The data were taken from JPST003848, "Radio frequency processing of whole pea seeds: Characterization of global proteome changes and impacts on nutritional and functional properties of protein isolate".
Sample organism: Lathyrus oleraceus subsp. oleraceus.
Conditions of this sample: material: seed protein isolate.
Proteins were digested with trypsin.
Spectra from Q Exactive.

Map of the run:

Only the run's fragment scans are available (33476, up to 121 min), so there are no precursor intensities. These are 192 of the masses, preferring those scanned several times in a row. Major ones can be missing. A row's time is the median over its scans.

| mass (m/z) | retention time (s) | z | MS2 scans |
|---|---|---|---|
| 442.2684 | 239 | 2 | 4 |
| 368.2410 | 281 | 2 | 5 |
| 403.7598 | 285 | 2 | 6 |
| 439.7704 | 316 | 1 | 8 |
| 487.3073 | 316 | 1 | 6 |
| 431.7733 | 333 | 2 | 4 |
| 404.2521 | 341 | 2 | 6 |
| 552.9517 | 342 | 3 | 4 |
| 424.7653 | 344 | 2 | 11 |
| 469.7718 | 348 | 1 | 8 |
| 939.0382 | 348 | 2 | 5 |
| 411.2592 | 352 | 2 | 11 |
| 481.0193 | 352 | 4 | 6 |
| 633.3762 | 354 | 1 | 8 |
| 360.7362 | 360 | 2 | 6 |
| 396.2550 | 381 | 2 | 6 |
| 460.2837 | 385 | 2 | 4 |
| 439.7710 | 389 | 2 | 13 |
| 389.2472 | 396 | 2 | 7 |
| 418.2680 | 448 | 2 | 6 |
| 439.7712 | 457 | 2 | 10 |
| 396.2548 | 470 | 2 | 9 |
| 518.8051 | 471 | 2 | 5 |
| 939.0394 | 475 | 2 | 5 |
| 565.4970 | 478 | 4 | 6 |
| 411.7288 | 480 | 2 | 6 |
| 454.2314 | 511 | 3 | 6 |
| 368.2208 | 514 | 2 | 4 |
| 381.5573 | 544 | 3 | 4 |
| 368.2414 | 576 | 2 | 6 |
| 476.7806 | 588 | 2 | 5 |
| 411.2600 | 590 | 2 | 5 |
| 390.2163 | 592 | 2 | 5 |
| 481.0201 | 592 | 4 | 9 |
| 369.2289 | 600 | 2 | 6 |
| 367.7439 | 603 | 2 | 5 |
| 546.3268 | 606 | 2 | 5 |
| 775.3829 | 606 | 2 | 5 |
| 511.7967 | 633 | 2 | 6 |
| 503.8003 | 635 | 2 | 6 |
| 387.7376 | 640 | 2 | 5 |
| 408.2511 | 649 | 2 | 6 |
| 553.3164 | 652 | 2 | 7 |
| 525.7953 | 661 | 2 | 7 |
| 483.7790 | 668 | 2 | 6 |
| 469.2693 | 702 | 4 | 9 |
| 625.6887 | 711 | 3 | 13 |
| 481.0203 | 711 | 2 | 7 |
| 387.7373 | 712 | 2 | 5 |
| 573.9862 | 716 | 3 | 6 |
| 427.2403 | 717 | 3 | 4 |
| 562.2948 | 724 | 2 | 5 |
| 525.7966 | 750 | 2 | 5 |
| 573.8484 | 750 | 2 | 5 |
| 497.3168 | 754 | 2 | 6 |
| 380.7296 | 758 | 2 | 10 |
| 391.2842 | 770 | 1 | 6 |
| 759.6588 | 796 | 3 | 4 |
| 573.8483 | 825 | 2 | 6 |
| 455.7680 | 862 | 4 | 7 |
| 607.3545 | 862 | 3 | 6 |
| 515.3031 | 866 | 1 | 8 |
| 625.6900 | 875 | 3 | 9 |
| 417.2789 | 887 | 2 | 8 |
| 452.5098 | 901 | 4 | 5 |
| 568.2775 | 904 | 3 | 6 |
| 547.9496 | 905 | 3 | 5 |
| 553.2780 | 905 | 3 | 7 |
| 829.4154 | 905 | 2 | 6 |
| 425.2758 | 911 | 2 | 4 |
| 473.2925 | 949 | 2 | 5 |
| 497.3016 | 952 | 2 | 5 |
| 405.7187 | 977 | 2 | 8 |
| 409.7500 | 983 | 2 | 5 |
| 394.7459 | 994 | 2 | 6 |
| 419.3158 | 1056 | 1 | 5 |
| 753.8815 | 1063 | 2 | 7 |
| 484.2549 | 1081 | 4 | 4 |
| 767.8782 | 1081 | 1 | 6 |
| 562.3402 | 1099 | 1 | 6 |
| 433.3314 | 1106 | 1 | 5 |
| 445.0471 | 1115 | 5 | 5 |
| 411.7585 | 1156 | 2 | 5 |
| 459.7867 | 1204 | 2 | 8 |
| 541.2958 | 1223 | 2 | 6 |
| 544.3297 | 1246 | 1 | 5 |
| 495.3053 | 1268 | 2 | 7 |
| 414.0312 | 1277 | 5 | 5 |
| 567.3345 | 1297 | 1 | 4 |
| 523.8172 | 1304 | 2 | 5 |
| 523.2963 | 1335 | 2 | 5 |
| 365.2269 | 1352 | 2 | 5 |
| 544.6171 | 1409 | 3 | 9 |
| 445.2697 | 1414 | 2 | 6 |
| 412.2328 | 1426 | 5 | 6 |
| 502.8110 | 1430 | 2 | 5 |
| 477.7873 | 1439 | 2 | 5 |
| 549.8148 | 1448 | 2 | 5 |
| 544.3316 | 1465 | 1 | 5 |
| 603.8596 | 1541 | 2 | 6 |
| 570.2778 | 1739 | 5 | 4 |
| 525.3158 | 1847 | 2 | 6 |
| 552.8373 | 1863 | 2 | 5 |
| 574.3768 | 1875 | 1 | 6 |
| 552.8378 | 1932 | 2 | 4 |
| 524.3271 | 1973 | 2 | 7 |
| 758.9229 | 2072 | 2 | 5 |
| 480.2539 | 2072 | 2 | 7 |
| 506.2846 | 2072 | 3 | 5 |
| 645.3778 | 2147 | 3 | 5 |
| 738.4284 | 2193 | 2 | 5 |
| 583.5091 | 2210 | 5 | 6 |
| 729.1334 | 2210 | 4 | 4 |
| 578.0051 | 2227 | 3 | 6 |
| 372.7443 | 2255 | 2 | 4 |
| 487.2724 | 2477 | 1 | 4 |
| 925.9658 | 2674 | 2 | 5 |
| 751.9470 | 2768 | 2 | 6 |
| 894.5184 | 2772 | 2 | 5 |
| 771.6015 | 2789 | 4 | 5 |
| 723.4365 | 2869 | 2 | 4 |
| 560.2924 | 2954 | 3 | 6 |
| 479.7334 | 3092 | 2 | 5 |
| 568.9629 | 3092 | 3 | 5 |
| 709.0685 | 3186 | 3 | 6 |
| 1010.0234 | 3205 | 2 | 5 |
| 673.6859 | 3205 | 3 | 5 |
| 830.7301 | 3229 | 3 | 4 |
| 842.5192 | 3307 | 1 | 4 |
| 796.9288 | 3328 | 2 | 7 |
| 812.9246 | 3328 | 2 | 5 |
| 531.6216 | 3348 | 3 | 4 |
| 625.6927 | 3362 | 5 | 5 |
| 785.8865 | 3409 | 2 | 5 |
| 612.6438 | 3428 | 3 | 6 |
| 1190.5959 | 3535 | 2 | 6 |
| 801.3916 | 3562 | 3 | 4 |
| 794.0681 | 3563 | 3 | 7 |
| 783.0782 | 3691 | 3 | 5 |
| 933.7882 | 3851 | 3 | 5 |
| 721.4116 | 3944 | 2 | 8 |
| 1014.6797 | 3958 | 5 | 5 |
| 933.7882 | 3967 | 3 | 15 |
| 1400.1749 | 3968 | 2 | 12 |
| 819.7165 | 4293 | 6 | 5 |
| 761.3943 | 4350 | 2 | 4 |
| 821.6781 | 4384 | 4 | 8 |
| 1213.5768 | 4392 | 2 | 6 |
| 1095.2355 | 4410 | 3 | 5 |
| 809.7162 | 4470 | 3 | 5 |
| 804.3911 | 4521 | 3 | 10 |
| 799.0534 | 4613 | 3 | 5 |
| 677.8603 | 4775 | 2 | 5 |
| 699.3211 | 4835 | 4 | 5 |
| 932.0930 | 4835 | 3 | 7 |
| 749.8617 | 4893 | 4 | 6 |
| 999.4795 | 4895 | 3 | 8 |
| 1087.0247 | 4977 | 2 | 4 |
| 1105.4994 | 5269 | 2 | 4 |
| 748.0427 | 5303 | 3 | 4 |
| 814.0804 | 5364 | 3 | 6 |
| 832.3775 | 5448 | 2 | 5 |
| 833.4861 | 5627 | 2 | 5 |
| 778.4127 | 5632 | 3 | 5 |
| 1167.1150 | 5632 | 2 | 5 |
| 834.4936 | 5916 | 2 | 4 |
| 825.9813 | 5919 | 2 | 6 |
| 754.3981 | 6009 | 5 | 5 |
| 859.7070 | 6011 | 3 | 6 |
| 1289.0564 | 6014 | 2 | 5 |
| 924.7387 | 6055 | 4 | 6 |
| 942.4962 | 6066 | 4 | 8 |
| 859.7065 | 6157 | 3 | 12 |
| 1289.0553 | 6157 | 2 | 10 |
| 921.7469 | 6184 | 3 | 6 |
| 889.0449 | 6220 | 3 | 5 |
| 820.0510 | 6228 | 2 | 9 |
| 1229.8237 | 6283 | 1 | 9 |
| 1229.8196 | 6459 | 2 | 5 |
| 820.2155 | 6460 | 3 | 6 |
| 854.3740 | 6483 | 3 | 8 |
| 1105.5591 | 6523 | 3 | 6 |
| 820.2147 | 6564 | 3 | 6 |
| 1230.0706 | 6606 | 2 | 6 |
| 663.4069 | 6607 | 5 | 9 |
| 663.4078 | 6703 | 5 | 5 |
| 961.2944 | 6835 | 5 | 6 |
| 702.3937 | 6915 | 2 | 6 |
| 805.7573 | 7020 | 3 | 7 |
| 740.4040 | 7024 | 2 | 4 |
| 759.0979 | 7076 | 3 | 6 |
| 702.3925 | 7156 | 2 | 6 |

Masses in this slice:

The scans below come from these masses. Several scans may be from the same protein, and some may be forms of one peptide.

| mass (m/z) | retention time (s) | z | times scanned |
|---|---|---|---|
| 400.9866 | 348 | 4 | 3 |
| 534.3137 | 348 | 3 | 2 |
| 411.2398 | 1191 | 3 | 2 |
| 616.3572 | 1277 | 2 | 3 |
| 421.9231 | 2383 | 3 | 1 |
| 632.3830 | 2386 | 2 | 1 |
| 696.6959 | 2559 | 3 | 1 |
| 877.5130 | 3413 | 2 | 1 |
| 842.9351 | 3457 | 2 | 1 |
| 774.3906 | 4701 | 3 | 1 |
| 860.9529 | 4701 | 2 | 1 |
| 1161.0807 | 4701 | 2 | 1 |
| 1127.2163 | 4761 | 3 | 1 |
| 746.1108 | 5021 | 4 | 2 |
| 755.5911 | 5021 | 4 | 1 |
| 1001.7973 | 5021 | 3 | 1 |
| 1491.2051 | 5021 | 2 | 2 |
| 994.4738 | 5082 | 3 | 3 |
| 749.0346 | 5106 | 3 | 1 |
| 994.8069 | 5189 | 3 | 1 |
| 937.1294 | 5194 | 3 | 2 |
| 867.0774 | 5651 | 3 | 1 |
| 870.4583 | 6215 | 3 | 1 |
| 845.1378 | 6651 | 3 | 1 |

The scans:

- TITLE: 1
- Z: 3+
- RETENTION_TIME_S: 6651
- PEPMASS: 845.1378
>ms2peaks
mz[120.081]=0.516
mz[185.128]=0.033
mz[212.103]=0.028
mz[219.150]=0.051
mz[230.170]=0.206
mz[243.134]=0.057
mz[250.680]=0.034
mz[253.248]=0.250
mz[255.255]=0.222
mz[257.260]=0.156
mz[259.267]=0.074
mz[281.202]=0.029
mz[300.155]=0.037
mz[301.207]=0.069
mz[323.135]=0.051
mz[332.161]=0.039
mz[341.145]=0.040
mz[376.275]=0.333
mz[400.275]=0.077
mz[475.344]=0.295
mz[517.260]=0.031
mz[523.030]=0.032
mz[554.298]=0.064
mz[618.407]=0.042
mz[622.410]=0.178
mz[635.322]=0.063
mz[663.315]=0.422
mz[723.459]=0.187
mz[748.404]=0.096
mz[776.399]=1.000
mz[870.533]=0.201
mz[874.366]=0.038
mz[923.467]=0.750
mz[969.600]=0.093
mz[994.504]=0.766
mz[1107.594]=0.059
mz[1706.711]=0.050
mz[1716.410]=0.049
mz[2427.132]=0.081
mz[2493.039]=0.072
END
What each peak is:
F immonium 120.081
internal-AL 185.128
whole tag 230.170
internal-LE 243.134
internal-LEG 300.155
b1 301.207
y1 376.275
b2 400.275
y2 475.344
y3 622.410
a4 635.322
b4 663.315
y4 723.459
a5 748.404
b5 776.399
y5 870.533
b6 923.467
y6 969.600
b7 994.504
b8 1107.594
Top hit: [+229.1629]-AVC[+45.9877]NLFALEGATVVFTFVK[+229.1629]
Estimated probability: 0.90
Protein: NADPH-dependent aldehyde reductase 1 (KIW84_030484, A0A9D4XPH4)

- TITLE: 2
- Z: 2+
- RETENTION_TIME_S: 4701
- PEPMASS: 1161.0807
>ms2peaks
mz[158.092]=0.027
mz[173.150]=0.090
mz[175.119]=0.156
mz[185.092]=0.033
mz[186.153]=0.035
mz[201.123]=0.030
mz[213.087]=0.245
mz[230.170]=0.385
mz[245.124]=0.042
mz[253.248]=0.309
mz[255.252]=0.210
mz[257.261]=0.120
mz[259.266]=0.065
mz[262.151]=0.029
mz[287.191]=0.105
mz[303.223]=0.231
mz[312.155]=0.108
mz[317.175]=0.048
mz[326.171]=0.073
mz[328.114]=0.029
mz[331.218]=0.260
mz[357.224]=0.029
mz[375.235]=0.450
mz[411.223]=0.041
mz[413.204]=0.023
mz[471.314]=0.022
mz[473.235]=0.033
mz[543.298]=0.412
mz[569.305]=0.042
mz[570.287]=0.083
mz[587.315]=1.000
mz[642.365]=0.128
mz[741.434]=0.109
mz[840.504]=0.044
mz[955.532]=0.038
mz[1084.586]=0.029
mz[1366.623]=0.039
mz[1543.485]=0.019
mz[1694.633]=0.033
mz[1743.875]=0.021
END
What each peak is:
y1-NH3 158.092
y1 175.119
internal-PD-CO 185.092
internal-LS 201.123
internal-PD 213.087
whole tag 230.170
y2-NH3 245.124
y2 262.151
a1 303.223
internal-PDV 312.155
internal-PDL 326.171
internal-DPD 328.114
b1 331.218
y3-H2O 357.224
y3 375.235
internal-PDVV 411.223
internal-PDLS 413.204
y4-NH3 473.235
b3 543.298
y5-H2O 569.305
y5-NH3 570.287
y5 587.315
b4 642.365
b5 741.434
b6 840.504
b7 955.532
y11 1366.623
Top hit: [+229.1629]-TPDVVVDETWFTDPDLSR
Estimated probability: 0.99
Protein: NAD-dependent epimerase/dehydratase domain-containing protein (KIW84_010005, A0A9D5B967)

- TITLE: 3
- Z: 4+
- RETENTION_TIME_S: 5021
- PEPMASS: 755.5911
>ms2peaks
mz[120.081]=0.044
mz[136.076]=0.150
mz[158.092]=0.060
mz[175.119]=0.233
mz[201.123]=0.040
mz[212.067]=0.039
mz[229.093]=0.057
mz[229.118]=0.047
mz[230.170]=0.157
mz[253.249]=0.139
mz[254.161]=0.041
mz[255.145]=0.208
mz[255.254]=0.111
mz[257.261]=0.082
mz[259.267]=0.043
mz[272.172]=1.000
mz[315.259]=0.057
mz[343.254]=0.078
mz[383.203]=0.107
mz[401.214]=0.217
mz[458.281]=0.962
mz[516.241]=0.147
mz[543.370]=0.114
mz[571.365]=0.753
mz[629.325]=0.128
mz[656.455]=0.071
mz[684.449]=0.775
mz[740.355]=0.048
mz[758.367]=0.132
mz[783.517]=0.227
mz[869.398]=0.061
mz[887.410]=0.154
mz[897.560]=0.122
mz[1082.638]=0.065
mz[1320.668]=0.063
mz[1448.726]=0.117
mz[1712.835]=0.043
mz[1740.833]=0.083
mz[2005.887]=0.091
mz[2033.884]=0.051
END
What each peak is:
Y immonium 136.076
y1-NH3 158.092
y1 175.119
internal-DI-CO 201.123
internal-NN 229.093
internal-DI 229.118
whole tag 230.170
y2-H2O 254.161
y2-NH3 255.145
y2 272.172
a1 315.259
b1 343.254
y3-H2O 383.203
y3 401.214
b2 458.281
y4 516.241
a3 543.370
b3 571.365
y5 629.325
a4 656.455
b4 684.449
y6-H2O 740.355
y6 758.367
b5 783.517
y7-H2O 869.398
y7 887.410
b6 897.560
b8 1082.638
b10 1320.668
b11 1448.726
a13 1712.835
b13 1740.833
a16 2005.887
b16 2033.884
Top hit: [+229.1629]-IDILVNNAAEQYEC[+45.9877]GSVEEIDEPR with a calcium ion in place of two protons (+37.947 Da); the site is not settled
Estimated probability: 0.40
Protein: NADPH-dependent aldehyde reductase 1 (KIW84_030484, A0A9D4XPH4), if the peptide is right

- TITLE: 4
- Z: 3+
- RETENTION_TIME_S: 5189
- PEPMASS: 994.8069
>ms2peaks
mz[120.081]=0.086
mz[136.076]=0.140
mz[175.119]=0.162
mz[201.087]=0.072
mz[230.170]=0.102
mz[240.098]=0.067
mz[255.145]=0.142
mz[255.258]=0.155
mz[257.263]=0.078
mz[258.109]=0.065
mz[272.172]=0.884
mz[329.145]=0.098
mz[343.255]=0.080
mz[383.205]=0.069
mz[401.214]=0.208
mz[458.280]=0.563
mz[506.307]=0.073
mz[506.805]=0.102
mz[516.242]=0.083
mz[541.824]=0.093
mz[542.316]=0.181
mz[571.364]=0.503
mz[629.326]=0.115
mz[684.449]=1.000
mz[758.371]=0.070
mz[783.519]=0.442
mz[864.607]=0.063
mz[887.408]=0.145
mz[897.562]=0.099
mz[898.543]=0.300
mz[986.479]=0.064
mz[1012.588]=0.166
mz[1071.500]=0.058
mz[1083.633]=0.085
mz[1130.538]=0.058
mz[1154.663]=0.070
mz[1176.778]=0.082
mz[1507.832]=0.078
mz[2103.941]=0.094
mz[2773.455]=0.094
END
What each peak is:
Y immonium 136.076
y1 175.119
internal-AE 201.087
whole tag 230.170
internal-EQ-H2O 240.098
y2-NH3 255.145
internal-EQ 258.109
y2 272.172
internal-VN[+0.9840]N 329.145
b1 343.255
y3-H2O 383.205
y3 401.214
b2 458.280
y4 516.242
b3 571.364
y5 629.326
b4 684.449
y6 758.371
b5 783.519
y7 887.408
b6 898.543
y8 986.479
b7 1012.588
b8 1083.633
y10 1130.538
b9 1154.663
Top hit: [+229.1629]-IDILVN[+0.9840]NAAEQYEC[+45.9877]GSVEEIDEPR
Estimated probability: 0.60
Alternatives: [+229.1629]-IDILVNN[+0.9840]AAEQYEC[+45.9877]GSVEEIDEPR - 0.25
Protein: NADPH-dependent aldehyde reductase 1 (KIW84_030484, A0A9D4XPH4)

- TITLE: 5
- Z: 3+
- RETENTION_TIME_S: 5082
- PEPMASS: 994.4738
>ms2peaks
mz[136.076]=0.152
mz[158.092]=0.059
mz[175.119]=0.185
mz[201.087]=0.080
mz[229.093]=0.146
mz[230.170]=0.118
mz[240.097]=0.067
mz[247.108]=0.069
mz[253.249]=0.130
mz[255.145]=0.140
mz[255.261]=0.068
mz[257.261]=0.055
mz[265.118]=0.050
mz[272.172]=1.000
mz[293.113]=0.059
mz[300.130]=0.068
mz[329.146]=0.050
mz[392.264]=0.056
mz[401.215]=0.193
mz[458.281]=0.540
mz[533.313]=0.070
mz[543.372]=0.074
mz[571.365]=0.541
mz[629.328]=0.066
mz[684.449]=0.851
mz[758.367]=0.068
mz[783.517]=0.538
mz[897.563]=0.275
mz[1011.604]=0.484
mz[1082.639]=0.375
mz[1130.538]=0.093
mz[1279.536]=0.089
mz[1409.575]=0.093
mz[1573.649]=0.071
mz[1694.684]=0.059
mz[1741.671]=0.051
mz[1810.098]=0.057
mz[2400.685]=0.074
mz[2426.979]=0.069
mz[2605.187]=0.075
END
What each peak is:
Y immonium 136.076
y1-NH3 158.092
y1 175.119
internal-AE 201.087
internal-NN 229.093
whole tag 230.170
y2-NH3 255.145
internal-YE-CO 265.118
y2 272.172
internal-YE 293.113
internal-NNA 300.130
internal-AEQ 329.146
y3 401.215
b2 458.281
a3 543.372
b3 571.365
y5 629.328
b4 684.449
y6 758.367
b5 783.517
b6 897.563
b7 1011.604
b8 1082.639
y10 1130.538
y11 1279.536
Top hit: [+229.1629]-IDILVNNAAEQYEC[+45.9877]GSVEEIDEPR
Estimated probability: 0.90
Protein: NADPH-dependent aldehyde reductase 1 (KIW84_030484, A0A9D4XPH4)

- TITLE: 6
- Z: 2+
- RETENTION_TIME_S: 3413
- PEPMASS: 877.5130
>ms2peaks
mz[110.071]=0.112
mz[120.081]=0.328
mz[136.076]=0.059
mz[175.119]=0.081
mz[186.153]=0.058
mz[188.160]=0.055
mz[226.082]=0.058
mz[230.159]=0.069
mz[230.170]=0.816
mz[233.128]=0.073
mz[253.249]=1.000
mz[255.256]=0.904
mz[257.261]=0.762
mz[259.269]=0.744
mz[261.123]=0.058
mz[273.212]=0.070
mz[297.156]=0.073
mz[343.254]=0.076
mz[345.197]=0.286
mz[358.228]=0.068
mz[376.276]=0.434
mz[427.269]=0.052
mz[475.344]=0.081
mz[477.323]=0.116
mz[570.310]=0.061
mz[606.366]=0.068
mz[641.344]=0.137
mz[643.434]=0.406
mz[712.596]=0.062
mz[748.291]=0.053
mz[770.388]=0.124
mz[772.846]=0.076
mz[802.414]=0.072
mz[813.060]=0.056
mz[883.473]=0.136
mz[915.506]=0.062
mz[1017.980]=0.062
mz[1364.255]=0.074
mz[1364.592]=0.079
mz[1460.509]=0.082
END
What each peak is:
whole tag 230.170
internal-PQA 297.156
b1 345.197
y1 376.276
y6-H2O++ 427.269
y2 475.344
b3 570.310
b4 641.344
y4 643.434
b5 770.388
b6 883.473
Top hit: [+229.1629]-DPQAELIDPAVK[+229.1629]
Estimated probability: 0.95
Protein: NAD-dependent epimerase/dehydratase domain-containing protein (KIW84_010005, A0A9D5B967)

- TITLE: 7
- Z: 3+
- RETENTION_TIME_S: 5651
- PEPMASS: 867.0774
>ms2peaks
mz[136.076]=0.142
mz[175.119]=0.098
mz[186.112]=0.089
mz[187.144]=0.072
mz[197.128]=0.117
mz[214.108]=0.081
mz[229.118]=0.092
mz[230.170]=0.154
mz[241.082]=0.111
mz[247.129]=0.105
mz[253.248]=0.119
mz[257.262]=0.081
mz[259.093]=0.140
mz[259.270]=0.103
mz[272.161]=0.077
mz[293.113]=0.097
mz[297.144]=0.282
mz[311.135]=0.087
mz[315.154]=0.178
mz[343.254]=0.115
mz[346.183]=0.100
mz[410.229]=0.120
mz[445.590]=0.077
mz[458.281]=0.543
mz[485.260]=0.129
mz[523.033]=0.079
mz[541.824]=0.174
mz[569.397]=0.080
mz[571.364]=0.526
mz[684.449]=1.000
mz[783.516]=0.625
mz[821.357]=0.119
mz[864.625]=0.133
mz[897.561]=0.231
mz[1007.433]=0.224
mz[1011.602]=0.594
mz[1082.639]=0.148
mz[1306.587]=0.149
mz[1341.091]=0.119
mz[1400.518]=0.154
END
Compared with scan 5, the neutral mass is about 382.19 Da lighter. Shared peaks include scan 5's b2, b3, b4, b5, b6, b7 and b8.
What each peak is:
Y immonium 136.076
y2-H2O 229.118
whole tag 230.170
internal-EE-H2O 241.082
y2 247.129
internal-EE 259.093
internal-YE 293.113
b1 343.254
b2 458.281
b3 571.364
b4 684.449
b5 783.516
b6 897.561
b7 1011.602
b8 1082.639
Top hit: [+229.1629]-IDILVNNAAEQYEC[+45.9877]GSVEEID
Estimated probability: 0.90
Protein: NADPH-dependent aldehyde reductase 1 (KIW84_030484, A0A9D4XPH4)

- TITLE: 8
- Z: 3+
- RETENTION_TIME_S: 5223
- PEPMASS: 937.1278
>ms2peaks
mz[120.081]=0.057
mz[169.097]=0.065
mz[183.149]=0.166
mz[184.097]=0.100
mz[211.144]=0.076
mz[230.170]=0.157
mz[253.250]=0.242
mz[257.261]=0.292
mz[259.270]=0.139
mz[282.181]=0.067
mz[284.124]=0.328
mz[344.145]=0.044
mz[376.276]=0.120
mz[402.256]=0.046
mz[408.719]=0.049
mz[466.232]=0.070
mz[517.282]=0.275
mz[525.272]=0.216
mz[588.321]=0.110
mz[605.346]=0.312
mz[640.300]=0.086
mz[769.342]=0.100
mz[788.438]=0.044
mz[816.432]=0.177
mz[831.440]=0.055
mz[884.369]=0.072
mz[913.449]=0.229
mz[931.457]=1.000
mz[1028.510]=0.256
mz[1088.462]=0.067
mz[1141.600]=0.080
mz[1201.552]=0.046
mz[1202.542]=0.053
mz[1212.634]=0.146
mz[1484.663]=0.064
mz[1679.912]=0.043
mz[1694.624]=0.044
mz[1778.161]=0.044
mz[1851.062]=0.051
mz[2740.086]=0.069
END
What each peak is:
F immonium 120.081
internal-PA 169.097
internal-PL-CO 183.149
internal-PL 211.144
whole tag 230.170
internal-PLA 282.181
internal-PAD 284.124
internal-K[+100.0160]D 344.145
y1 376.276
b2 402.256
b5++ 408.719
b6++ 466.232
b3 517.282
y2 525.272
b4 588.321
y3 640.300
y4 769.342
a5 788.438
b5 816.432
y5 884.369
b6-H2O 913.449
b6 931.457
b7 1028.510
y7 1088.462
b8 1141.600
y8 1201.552
b9 1212.634
y11 1484.663
Top hit: [+229.1629]-TADAK[+100.0160]DPLAIPADLGFDEDC[+45.9877]K[+229.1629]
Estimated probability: 0.40
Protein: NADPH-dependent aldehyde reductase 1 (KIW84_030484, A0A9D4XPH4), if the peptide is right

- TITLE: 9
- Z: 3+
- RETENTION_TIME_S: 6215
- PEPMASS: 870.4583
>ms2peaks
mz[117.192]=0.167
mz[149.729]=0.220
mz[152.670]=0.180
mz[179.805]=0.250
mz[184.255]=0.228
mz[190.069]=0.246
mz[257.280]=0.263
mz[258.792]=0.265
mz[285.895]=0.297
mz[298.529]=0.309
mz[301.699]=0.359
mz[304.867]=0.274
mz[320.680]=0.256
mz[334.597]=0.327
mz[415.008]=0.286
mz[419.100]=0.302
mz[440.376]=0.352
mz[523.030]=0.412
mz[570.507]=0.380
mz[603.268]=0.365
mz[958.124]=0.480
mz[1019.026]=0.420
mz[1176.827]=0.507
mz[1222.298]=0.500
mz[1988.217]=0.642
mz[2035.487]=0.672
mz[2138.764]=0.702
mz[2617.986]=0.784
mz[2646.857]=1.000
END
What each peak is: none made
Top hit: no reliable match

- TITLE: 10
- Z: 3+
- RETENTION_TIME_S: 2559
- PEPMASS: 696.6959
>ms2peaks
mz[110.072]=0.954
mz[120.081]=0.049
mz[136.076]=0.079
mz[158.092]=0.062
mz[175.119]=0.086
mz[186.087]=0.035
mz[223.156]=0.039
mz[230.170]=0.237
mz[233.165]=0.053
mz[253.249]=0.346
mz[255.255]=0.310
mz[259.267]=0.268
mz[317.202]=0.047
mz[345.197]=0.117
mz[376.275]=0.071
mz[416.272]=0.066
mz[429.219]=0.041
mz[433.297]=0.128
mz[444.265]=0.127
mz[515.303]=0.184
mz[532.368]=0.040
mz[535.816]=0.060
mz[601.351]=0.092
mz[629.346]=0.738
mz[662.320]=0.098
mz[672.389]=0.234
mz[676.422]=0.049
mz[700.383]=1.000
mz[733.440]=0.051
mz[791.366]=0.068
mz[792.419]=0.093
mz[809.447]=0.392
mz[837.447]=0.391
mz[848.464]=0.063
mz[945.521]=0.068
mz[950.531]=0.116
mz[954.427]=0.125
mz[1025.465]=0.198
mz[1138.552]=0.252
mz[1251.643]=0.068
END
What each peak is:
H immonium 110.072
Y immonium 136.076
y1-NH3 158.092
y1 175.119
internal-AN 186.087
whole tag 230.170
a1 317.202
b1 345.197
a2 416.272
b2 444.265
b3 515.303
a4 601.351
b4 629.346
y7 662.320
a5 672.389
b5 700.383
y8 791.366
a6 809.447
b6 837.447
b7 950.531
y9 954.427
y10 1025.465
y11 1138.552
y12 1251.643
Top hit: [+229.1629]-DVANAHILAYENASASGR
Estimated probability: 0.99
Protein: NAD-dependent epimerase/dehydratase domain-containing protein (KIW84_010005, A0A9D5B967)

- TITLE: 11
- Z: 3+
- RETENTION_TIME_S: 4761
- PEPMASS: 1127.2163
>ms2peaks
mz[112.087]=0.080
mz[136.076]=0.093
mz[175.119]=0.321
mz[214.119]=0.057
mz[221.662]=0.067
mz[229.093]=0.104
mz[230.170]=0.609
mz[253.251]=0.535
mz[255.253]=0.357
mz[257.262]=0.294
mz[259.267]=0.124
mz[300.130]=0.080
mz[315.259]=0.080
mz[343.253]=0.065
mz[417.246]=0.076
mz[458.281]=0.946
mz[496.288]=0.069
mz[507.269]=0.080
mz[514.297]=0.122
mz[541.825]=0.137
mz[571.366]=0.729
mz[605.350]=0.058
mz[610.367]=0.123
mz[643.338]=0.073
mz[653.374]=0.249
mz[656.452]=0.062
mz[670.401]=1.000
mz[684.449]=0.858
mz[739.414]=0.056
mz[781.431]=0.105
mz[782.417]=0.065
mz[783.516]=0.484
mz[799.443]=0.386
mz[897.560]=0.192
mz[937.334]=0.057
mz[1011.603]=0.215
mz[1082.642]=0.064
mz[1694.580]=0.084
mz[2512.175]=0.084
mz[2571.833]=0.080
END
Relative to scan 5, this peptide measures about 398.23 Da heavier. Recurring here: scan 5's b2, b3, b4, b5, b6, b7, b8 and y1. Moved by the same mass: that scan's y2 to 670.401 (y5 here), y3 to 799.443 (y6 here).
What each peak is:
R-NH3 immonium 112.087
Y immonium 136.076
y1 175.119
internal-VN 214.119
internal-NN 229.093
whole tag 230.170
internal-NNA 300.130
a1 315.259
b1 343.253
y3 417.246
b2 458.281
internal-EPRL 496.288
b3 571.366
y5-NH3 653.374
a4 656.452
y5 670.401
b4 684.449
y6-H2O 781.431
y6-NH3 782.417
b5 783.516
y6 799.443
b6 897.560
b7 1011.603
b8 1082.642
Top hit: [+229.1629]-IDILVNNAAEQYEC[+45.9877]GSVEEIDEPRLER
Estimated probability: 0.90
Protein: NADPH-dependent aldehyde reductase 1 (KIW84_030484, A0A9D4XPH4)

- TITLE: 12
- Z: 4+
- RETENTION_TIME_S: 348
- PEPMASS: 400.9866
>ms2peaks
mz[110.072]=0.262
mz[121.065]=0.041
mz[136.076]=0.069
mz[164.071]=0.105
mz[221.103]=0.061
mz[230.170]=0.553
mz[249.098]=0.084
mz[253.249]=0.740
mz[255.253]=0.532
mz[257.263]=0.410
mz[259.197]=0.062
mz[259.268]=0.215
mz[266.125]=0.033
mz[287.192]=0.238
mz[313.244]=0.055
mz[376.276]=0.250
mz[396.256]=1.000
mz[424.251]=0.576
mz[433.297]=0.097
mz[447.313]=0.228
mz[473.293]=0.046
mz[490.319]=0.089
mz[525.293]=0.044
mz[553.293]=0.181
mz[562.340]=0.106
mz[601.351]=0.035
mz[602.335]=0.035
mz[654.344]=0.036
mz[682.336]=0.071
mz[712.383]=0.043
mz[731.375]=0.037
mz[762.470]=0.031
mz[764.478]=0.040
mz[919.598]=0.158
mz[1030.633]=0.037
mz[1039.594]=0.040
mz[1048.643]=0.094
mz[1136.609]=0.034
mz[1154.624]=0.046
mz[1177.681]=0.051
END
What each peak is:
H immonium 110.072
whole tag 230.170
a1 259.197
b1 287.192
y1 376.276
a2 396.256
b2 424.251
y2 447.313
internal-K[+229.1629]D 473.293
a3 525.293
b3 553.293
y3 562.340
internal-EK[+229.1629]D 602.335
a4 654.344
b4 682.336
internal-EEK[+229.1629]D 731.375
y4 919.598
y5-H2O 1030.633
b5 1039.594
y5 1048.643
b6-H2O 1136.609
b6 1154.624
y6 1177.681
Top hit: [+229.1629]-GHEEK[+229.1629]DAK[+229.1629]
Estimated probability: 0.99
Protein: NADPH-dependent aldehyde reductase 1 (KIW84_030484, A0A9D4XPH4)

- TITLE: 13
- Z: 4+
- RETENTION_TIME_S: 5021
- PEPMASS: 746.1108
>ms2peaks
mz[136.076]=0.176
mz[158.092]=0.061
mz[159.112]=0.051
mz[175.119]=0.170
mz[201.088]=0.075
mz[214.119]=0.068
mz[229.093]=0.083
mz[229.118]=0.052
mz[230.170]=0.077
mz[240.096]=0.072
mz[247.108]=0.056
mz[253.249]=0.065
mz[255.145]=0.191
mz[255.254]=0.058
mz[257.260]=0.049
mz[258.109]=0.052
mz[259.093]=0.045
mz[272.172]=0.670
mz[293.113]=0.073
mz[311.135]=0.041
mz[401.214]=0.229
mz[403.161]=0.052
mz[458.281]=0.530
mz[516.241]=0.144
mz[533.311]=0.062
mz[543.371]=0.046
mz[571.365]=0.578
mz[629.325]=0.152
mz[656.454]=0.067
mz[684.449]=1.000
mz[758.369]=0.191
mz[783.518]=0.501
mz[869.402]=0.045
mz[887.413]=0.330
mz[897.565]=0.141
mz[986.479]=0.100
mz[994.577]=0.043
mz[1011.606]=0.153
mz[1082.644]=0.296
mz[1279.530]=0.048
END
Same neutral mass as scan 5, at another charge. Recurring here: scan 5's b7, b8, y1, y2, y3, y5, y6 and y11.
What each peak is:
Y immonium 136.076
y1-NH3 158.092
y1 175.119
internal-AE 201.088
internal-VN 214.119
internal-NN 229.093
internal-DI 229.118
whole tag 230.170
internal-EQ-H2O 240.096
y2-NH3 255.145
internal-EQ 258.109
internal-EE 259.093
y2 272.172
internal-YE 293.113
y3 401.214
b2 458.281
y4 516.241
a3 543.371
b3 571.365
y5 629.325
a4 656.454
b4 684.449
y6 758.369
b5 783.518
y7-H2O 869.402
y7 887.413
b6 897.565
y8 986.479
b7-NH3 994.577
b7 1011.606
b8 1082.644
y11 1279.530
Top hit: [+229.1629]-IDILVNNAAEQYEC[+45.9877]GSVEEIDEPR
Estimated probability: 0.90
Protein: NADPH-dependent aldehyde reductase 1 (KIW84_030484, A0A9D4XPH4)

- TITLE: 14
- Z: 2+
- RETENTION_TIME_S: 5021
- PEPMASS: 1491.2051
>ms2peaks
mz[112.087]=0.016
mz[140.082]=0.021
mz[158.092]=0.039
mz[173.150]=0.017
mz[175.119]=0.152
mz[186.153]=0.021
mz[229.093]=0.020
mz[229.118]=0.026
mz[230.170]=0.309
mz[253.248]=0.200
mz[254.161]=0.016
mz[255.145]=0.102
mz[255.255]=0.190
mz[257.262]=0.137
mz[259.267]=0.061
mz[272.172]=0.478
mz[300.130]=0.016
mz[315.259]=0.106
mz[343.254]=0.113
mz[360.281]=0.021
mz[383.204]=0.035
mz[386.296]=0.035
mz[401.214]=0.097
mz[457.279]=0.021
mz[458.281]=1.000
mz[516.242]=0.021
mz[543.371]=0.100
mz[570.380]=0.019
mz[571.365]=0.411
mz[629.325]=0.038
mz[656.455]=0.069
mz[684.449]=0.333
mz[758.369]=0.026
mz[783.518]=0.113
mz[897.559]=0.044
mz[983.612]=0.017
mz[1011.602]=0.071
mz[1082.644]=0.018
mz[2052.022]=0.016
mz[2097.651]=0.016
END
Same neutral mass as scan 5, in a different charge state. Recurring here: scan 5's b6, b7, b8, y1, y2, y3, y5 and y6.
What each peak is:
R-NH3 immonium 112.087
y1-NH3 158.092
y1 175.119
internal-NN 229.093
internal-DI 229.118
whole tag 230.170
y2-H2O 254.161
y2-NH3 255.145
y2 272.172
internal-NNA 300.130
a1 315.259
b1 343.254
y3-H2O 383.204
y3 401.214
b2 458.281
y4 516.242
a3 543.371
b3 571.365
y5 629.325
a4 656.455
b4 684.449
y6 758.369
b5 783.518
b6 897.559
a7 983.612
b7 1011.602
b8 1082.644
Top hit: [+229.1629]-IDILVNNAAEQYEC[+45.9877]GSVEEIDEPR
Estimated probability: 0.90
Protein: NADPH-dependent aldehyde reductase 1 (KIW84_030484, A0A9D4XPH4)

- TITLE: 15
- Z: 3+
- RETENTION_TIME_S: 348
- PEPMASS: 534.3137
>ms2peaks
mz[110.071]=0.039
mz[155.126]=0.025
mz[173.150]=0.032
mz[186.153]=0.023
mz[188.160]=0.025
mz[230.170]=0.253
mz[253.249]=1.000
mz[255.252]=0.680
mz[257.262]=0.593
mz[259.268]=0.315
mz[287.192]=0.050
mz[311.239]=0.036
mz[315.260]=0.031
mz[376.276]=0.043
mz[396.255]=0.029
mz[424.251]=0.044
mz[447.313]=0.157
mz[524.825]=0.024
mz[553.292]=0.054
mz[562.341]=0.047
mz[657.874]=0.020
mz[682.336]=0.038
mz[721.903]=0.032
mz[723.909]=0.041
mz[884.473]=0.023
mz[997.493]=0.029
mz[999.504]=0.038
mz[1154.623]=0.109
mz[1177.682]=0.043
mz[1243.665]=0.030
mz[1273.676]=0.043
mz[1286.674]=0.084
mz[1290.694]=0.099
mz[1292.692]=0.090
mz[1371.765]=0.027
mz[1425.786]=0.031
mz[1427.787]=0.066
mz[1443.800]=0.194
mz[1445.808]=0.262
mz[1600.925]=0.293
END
Same neutral mass as scan 12, in a different charge state and at about the same time. Shared peaks include that scan's b2, b3, b4, b6, y1, y2, y3 and y6.
What each peak is:
H immonium 110.071
whole tag 230.170
b1 287.192
y1 376.276
a2 396.255
b2 424.251
y2 447.313
y5++ 524.825
b3 553.292
y3 562.341
y7++ 657.874
b4 682.336
b6 1154.623
y6 1177.682
precursor 1600.925
Top hit: [+229.1629]-GHEEK[+229.1629]DAK[+229.1629]
Estimated probability: 0.90
Protein: NADPH-dependent aldehyde reductase 1 (KIW84_030484, A0A9D4XPH4)

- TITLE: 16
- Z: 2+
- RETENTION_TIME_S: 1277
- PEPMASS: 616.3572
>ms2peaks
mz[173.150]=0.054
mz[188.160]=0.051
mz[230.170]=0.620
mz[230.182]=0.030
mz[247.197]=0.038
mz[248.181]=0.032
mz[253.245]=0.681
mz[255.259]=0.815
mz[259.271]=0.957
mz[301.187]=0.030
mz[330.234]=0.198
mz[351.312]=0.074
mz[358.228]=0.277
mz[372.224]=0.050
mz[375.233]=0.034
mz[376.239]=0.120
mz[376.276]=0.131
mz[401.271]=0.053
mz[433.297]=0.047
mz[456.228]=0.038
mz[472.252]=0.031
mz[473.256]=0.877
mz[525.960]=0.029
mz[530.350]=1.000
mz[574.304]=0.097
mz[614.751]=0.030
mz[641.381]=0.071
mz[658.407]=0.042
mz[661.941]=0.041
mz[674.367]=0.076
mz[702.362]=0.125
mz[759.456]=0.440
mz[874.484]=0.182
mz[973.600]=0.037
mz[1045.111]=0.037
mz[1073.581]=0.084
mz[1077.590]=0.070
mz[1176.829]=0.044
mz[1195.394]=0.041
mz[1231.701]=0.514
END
What each peak is:
whole tag 230.170
a1 330.234
b1 358.228
y1 376.276
y2 433.297
b2-NH3 456.228
b2 473.256
y3 530.350
b3 574.304
y4-NH3 641.381
y4 658.407
a4 674.367
b4 702.362
y5 759.456
y6 874.484
precursor 1231.701
Top hit: [+229.1629]-QDTQPGK[+229.1629]
Estimated probability: 0.99
Protein: NADPH-dependent aldehyde reductase 1 (KIW84_030484, A0A9D4XPH4)

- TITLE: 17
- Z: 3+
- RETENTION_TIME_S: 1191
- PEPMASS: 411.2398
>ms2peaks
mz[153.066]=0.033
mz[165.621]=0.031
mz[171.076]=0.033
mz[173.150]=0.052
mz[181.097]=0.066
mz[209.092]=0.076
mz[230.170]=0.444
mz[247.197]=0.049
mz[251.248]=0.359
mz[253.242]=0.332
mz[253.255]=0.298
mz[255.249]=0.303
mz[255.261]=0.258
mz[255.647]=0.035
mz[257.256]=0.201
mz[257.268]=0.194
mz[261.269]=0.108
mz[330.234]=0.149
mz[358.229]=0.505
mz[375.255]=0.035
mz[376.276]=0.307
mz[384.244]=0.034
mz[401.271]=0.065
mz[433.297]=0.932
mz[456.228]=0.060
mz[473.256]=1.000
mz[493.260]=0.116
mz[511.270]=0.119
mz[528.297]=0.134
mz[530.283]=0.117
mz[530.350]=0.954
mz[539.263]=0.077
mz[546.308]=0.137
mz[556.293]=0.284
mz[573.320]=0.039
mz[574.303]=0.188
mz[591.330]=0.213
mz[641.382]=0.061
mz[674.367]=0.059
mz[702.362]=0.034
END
Same neutral mass as scan 16, in a different charge state. Recurring here: scan 16's b1, b2, b3, b4, y1, y2 and y3.
What each peak is:
whole tag 230.170
a1 330.234
b1 358.229
y1 376.276
y2 433.297
b2-NH3 456.228
b2 473.256
y3 530.350
a3 546.308
b3-H2O 556.293
b3 574.303
y4-NH3 641.382
a4 674.367
b4 702.362
Top hit: [+229.1629]-QDTQPGK[+229.1629]
Estimated probability: 0.99
Protein: NADPH-dependent aldehyde reductase 1 (KIW84_030484, A0A9D4XPH4)

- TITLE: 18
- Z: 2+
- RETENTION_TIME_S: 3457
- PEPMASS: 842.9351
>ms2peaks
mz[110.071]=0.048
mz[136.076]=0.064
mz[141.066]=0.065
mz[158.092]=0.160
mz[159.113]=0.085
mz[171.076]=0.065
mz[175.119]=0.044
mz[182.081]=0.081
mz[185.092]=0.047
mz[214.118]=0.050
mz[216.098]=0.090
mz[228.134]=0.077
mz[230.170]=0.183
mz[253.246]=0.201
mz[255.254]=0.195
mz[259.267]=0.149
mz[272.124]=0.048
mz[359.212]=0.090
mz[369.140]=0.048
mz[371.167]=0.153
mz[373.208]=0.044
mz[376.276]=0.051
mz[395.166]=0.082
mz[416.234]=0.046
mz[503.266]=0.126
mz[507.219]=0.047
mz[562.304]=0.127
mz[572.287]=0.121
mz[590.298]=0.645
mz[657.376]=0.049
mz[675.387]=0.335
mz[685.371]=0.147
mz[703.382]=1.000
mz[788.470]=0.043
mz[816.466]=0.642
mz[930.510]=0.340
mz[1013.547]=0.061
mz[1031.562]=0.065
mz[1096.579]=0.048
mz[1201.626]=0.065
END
What each peak is:
Y immonium 136.076
y1 182.081
internal-VN 214.118
internal-NT 216.098
internal-IN 228.134
whole tag 230.170
b1 359.212
b2 416.234
b3 503.266
a4 562.304
b4-H2O 572.287
b4 590.298
a5 675.387
b5-H2O 685.371
b5 703.382
a6 788.470
b6 816.466
b7 930.510
b8-H2O 1013.547
b8 1031.562
b10-H2O 1201.626
Top hit: [+229.1629]-EGSSIINTTSVNAY
Estimated probability: 0.99
Protein: NADPH-dependent aldehyde reductase 1 (KIW84_030484, A0A9D4XPH4)

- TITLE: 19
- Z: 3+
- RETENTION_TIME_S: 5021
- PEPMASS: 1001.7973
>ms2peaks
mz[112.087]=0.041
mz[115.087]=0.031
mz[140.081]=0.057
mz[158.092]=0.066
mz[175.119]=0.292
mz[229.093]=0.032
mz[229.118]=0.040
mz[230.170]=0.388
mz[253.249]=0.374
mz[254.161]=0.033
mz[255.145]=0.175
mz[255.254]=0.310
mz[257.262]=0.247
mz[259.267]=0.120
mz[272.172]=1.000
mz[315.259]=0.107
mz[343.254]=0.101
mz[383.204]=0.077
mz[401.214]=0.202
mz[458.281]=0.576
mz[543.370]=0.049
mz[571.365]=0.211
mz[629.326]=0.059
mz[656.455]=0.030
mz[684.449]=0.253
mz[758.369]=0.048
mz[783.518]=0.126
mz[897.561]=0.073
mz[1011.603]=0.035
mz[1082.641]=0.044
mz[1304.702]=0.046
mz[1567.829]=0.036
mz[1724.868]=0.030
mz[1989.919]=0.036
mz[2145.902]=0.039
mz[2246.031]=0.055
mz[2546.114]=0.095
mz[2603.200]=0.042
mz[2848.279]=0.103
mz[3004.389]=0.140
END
What each peak is:
R-NH3 immonium 112.087
y1-NH3 158.092
y1 175.119
internal-NN 229.093
internal-DI 229.118
whole tag 230.170
y2-H2O 254.161
y2-NH3 255.145
y2 272.172
a1 315.259
b1 343.254
y3-H2O 383.204
y3 401.214
b2 458.281
a3 543.370
b3 571.365
y5 629.326
a4 656.455
b4 684.449
y6 758.369
b5 783.518
b6 897.561
b7 1011.603
b8 1082.641
b10 1304.702
b13 1724.868
b18 2246.031
y22 2546.114
b21 2603.200
Top hit: [+229.1629]-IDILVNNAAEQYEC[+45.9877]GSVEEIDEPR + a sodium ion in place of a proton (+21.982 Da) (site open)
Estimated probability: 0.40
Protein: NADPH-dependent aldehyde reductase 1 (KIW84_030484, A0A9D4XPH4), if the peptide is right

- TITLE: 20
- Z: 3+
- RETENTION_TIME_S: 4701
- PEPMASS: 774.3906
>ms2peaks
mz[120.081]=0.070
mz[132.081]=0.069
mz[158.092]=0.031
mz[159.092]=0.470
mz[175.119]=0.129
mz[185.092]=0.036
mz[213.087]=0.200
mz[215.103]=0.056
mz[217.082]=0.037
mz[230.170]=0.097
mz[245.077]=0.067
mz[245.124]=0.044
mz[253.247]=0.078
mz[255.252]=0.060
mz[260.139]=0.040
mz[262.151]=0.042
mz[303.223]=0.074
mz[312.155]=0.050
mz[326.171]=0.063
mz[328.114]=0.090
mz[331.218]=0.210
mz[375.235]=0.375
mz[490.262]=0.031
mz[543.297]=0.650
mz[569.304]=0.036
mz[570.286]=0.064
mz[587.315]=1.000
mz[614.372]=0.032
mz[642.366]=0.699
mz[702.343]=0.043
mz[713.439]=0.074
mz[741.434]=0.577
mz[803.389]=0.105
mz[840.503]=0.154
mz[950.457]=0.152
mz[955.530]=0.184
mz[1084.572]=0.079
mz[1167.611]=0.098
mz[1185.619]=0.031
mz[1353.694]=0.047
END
Same neutral mass as scan 2, at another charge and at about the same time. Recurring here: that scan's b4, b5, b6, b7, y1, y2, y3 and y5.
What each peak is:
F immonium 120.081
y1-NH3 158.092
W immonium 159.092
y1 175.119
internal-PD-CO 185.092
internal-PD 213.087
internal-DV 215.103
internal-TD 217.082
whole tag 230.170
internal-DE 245.077
y2-NH3 245.124
y2 262.151
a1 303.223
internal-PDV 312.155
internal-PDL 326.171
internal-DPD 328.114
b1 331.218
y3 375.235
y4 490.262
b3 543.297
y5-H2O 569.304
y5-NH3 570.286
y5 587.315
a4 614.372
b4 642.366
y6 702.343
a5 713.439
b5 741.434
y7 803.389
b6 840.503
y8 950.457
b7 955.530
b8 1084.572
b9-H2O 1167.611
b9 1185.619
b10-H2O 1353.694
Top hit: [+229.1629]-TPDVVVDETWFTDPDLSR
Estimated probability: 0.99
Protein: NAD-dependent epimerase/dehydratase domain-containing protein (KIW84_010005, A0A9D5B967)

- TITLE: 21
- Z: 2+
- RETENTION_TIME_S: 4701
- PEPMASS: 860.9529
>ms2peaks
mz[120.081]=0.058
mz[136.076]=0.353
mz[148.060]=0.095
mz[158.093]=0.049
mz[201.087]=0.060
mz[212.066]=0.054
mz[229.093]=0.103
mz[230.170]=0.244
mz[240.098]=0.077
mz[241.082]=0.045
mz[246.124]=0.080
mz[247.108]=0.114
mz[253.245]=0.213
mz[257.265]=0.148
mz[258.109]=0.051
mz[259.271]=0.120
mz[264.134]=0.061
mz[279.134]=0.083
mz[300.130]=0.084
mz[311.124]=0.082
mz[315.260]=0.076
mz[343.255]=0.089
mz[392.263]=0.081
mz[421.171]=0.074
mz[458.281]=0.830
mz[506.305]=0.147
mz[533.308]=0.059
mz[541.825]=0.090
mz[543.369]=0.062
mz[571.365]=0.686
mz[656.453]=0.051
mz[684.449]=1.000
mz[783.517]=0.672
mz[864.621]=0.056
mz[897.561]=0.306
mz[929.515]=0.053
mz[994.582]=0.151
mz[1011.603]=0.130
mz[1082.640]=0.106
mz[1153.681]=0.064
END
Compared with scan 7, this peptide measures about 878.32 Da lighter. Recurring here: scan 7's b1, b2, b3, b4, b5, b6, b7 and b8.
What each peak is:
Y immonium 136.076
y1 148.060
internal-AE 201.087
internal-NN 229.093
whole tag 230.170
internal-EQ-H2O 240.098
internal-EQ 258.109
internal-NNA 300.130
y2 311.124
a1 315.260
b1 343.255
y3-H2O 421.171
b2 458.281
a3 543.369
b3 571.365
a4 656.453
b4 684.449
b5 783.517
b6 897.561
b7-NH3 994.582
b7 1011.603
b8 1082.640
b9 1153.681
Top hit: [+229.1629]-IDILVNNAAEQYE
Estimated probability: 0.99
Protein: NADPH-dependent aldehyde reductase 1 (KIW84_030484, A0A9D4XPH4)

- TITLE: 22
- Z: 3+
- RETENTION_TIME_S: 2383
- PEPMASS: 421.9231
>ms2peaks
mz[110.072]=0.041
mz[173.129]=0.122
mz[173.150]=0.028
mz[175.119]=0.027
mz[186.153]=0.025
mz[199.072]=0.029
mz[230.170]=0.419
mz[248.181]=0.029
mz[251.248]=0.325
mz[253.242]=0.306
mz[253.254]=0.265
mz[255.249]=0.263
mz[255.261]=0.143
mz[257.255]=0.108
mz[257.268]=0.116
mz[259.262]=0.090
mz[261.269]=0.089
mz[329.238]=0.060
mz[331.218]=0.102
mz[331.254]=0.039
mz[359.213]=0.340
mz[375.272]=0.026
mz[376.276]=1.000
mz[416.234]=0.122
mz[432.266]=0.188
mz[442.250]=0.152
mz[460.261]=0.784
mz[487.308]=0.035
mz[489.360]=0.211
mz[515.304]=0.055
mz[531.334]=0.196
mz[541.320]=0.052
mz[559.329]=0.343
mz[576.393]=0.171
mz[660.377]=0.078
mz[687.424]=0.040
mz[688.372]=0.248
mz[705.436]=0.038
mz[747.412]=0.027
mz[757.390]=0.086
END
What each peak is:
whole tag 230.170
a1 331.218
b1 359.213
y1 376.276
a2 432.266
b2-H2O 442.250
b2 460.261
y2 489.360
a3 531.334
b3-H2O 541.320
b3 559.329
y3 576.393
a4 660.377
y4-H2O 687.424
b4 688.372
y4 705.436
b5-H2O 757.390
Top hit: [+229.1629]-ETVESLK[+229.1629]
Estimated probability: 0.99
Protein: NAD-dependent epimerase/dehydratase domain-containing protein (KIW84_010005, A0A9D5B967)

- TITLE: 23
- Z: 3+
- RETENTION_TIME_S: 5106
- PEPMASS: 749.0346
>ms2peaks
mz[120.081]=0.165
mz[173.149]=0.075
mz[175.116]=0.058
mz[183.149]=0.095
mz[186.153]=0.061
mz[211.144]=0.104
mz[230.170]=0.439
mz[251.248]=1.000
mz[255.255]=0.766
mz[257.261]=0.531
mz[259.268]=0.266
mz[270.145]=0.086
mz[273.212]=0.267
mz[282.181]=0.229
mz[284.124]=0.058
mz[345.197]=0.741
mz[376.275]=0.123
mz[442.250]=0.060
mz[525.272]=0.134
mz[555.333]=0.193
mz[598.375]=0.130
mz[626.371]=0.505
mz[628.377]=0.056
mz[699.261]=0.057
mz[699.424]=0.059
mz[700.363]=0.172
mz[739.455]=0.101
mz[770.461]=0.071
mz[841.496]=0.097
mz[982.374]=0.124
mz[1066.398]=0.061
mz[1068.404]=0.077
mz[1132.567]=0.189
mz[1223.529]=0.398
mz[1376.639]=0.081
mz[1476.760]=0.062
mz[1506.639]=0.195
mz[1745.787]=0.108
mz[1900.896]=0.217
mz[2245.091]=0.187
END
What each peak is:
F immonium 120.081
whole tag 230.170
internal-PLA 282.181
internal-PAD 284.124
b1 345.197
y1 376.275
b2 442.250
y2 525.272
b3 555.333
a4 598.375
b4 626.371
b5 739.455
y8 1223.529
b12 1476.760
y11 1506.639
y15 1900.896
precursor 2245.091
Top hit: [+229.1629]-DPLAIPADLGFDEDC[+45.9877]K[+229.1629], carrying a sodium ion in place of a proton (+21.982 Da) at an undetermined site
Estimated probability: 0.40
Protein: NADPH-dependent aldehyde reductase 1 (KIW84_030484, A0A9D4XPH4), if the peptide is right

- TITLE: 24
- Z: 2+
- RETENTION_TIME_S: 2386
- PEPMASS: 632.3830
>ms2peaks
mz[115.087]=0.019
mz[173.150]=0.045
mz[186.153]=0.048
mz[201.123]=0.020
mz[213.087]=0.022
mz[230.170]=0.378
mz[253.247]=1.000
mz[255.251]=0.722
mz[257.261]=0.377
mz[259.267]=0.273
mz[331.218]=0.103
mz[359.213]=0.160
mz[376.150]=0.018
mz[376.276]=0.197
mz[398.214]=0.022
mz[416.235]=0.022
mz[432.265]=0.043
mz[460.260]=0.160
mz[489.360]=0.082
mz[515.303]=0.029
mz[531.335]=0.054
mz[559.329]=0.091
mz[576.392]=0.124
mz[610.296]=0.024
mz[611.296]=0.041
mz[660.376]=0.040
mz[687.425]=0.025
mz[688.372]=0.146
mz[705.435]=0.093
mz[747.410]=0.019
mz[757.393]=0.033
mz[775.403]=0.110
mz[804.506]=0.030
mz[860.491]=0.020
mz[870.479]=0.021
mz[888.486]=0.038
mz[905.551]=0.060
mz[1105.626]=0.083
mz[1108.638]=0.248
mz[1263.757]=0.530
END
Same neutral mass as scan 22, at another charge and at about the same time. Recurring here: scan 22's b1, b2, b3, b4, y1, y2, y3 and y4.
What each peak is:
whole tag 230.170
a1 331.218
b1 359.213
y1 376.276
a2 432.265
b2 460.260
y2 489.360
a3 531.335
b3 559.329
y3 576.392
a4 660.376
y4-H2O 687.425
b4 688.372
y4 705.435
a5 747.410
b5-H2O 757.393
b5 775.403
y5 804.506
a6 860.491
b6-H2O 870.479
b6 888.486
y6 905.551
precursor 1263.757
Top hit: [+229.1629]-ETVESLK[+229.1629]
Estimated probability: 0.99
Protein: NAD-dependent epimerase/dehydratase domain-containing protein (KIW84_010005, A0A9D5B967)

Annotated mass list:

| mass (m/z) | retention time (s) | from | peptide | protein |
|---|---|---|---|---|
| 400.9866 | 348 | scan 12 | [+229.1629]-GHEEK[+229.1629]DAK[+229.1629] | NADPH-dependent aldehyde reductase 1 (A0A9D4XPH4) |
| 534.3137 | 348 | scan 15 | [+229.1629]-GHEEK[+229.1629]DAK[+229.1629] | NADPH-dependent aldehyde reductase 1 (A0A9D4XPH4) |
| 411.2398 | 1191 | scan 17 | [+229.1629]-QDTQPGK[+229.1629] | NADPH-dependent aldehyde reductase 1 (A0A9D4XPH4) |
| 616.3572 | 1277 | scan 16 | [+229.1629]-QDTQPGK[+229.1629] | NADPH-dependent aldehyde reductase 1 (A0A9D4XPH4) |
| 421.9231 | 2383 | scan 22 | [+229.1629]-ETVESLK[+229.1629] | NAD-dependent epimerase/dehydratase domain-containing protein (A0A9D5B967) |
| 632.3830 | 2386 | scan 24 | [+229.1629]-ETVESLK[+229.1629] | NAD-dependent epimerase/dehydratase domain-containing protein (A0A9D5B967) |
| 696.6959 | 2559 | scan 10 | [+229.1629]-DVANAHILAYENASASGR | NAD-dependent epimerase/dehydratase domain-containing protein (A0A9D5B967) |
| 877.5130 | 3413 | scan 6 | [+229.1629]-DPQAELIDPAVK[+229.1629] | NAD-dependent epimerase/dehydratase domain-containing protein (A0A9D5B967) |
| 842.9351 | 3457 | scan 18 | [+229.1629]-EGSSIINTTSVNAY | NADPH-dependent aldehyde reductase 1 (A0A9D4XPH4) |
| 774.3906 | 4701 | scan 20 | [+229.1629]-TPDVVVDETWFTDPDLSR | NAD-dependent epimerase/dehydratase domain-containing protein (A0A9D5B967) |
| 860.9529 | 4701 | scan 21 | [+229.1629]-IDILVNNAAEQYE | NADPH-dependent aldehyde reductase 1 (A0A9D4XPH4) |
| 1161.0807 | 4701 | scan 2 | [+229.1629]-TPDVVVDETWFTDPDLSR | NAD-dependent epimerase/dehydratase domain-containing protein (A0A9D5B967) |
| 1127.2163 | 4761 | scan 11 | [+229.1629]-IDILVNNAAEQYEC[+45.9877]GSVEEIDEPRLER | NADPH-dependent aldehyde reductase 1 (A0A9D4XPH4) |
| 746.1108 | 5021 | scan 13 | [+229.1629]-IDILVNNAAEQYEC[+45.9877]GSVEEIDEPR | NADPH-dependent aldehyde reductase 1 (A0A9D4XPH4) |
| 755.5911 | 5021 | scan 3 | [+229.1629]-IDILVNNAAEQYEC[+45.9877]GSVEEIDEPR plus a calcium ion in place of two protons (+37.947 Da), site not determined (only a guess) | NADPH-dependent aldehyde reductase 1 (A0A9D4XPH4), if the peptide is right |
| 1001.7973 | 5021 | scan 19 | [+229.1629]-IDILVNNAAEQYEC[+45.9877]GSVEEIDEPR + a sodium ion in place of a proton (+21.982 Da) (site open) (only a guess) | NADPH-dependent aldehyde reductase 1 (A0A9D4XPH4), if the peptide is right |
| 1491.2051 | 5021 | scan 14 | [+229.1629]-IDILVNNAAEQYEC[+45.9877]GSVEEIDEPR | NADPH-dependent aldehyde reductase 1 (A0A9D4XPH4) |
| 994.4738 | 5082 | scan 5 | [+229.1629]-IDILVNNAAEQYEC[+45.9877]GSVEEIDEPR | NADPH-dependent aldehyde reductase 1 (A0A9D4XPH4) |
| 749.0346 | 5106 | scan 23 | [+229.1629]-DPLAIPADLGFDEDC[+45.9877]K[+229.1629], carrying a sodium ion in place of a proton (+21.982 Da) at an undetermined site (only a guess) | NADPH-dependent aldehyde reductase 1 (A0A9D4XPH4), if the peptide is right |
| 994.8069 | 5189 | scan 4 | [+229.1629]-IDILVN[+0.9840]NAAEQYEC[+45.9877]GSVEEIDEPR (site uncertain) | NADPH-dependent aldehyde reductase 1 (A0A9D4XPH4) |
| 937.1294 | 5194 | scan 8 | [+229.1629]-TADAK[+100.0160]DPLAIPADLGFDEDC[+45.9877]K[+229.1629] (only a guess) | NADPH-dependent aldehyde reductase 1 (A0A9D4XPH4), if the peptide is right |
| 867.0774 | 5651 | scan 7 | [+229.1629]-IDILVNNAAEQYEC[+45.9877]GSVEEID | NADPH-dependent aldehyde reductase 1 (A0A9D4XPH4) |
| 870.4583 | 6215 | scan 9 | unlabelled | - |
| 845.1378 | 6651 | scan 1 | [+229.1629]-AVC[+45.9877]NLFALEGATVVFTFVK[+229.1629] | NADPH-dependent aldehyde reductase 1 (A0A9D4XPH4) |

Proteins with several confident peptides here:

- Scans 1, 4, 5, 7, 11, 12, 13, 14, 15, 16, 17, 18 and 21: 8 peptides of NADPH-dependent aldehyde reductase 1 (KIW84_030484, A0A9D4XPH4). These scans cover residues 13-19, 57-83, 127-153 and 175-188 of its 293 residues. Scans 3, 8, 19 and 23 may belong here too.
- Scans 2, 6, 10, 20, 22 and 24: 4 peptides of NAD-dependent epimerase/dehydratase domain-containing protein (KIW84_010005, A0A9D5B967). These scans cover residues 95-106, 141-158, 232-249 and 312-318 of its 325 residues.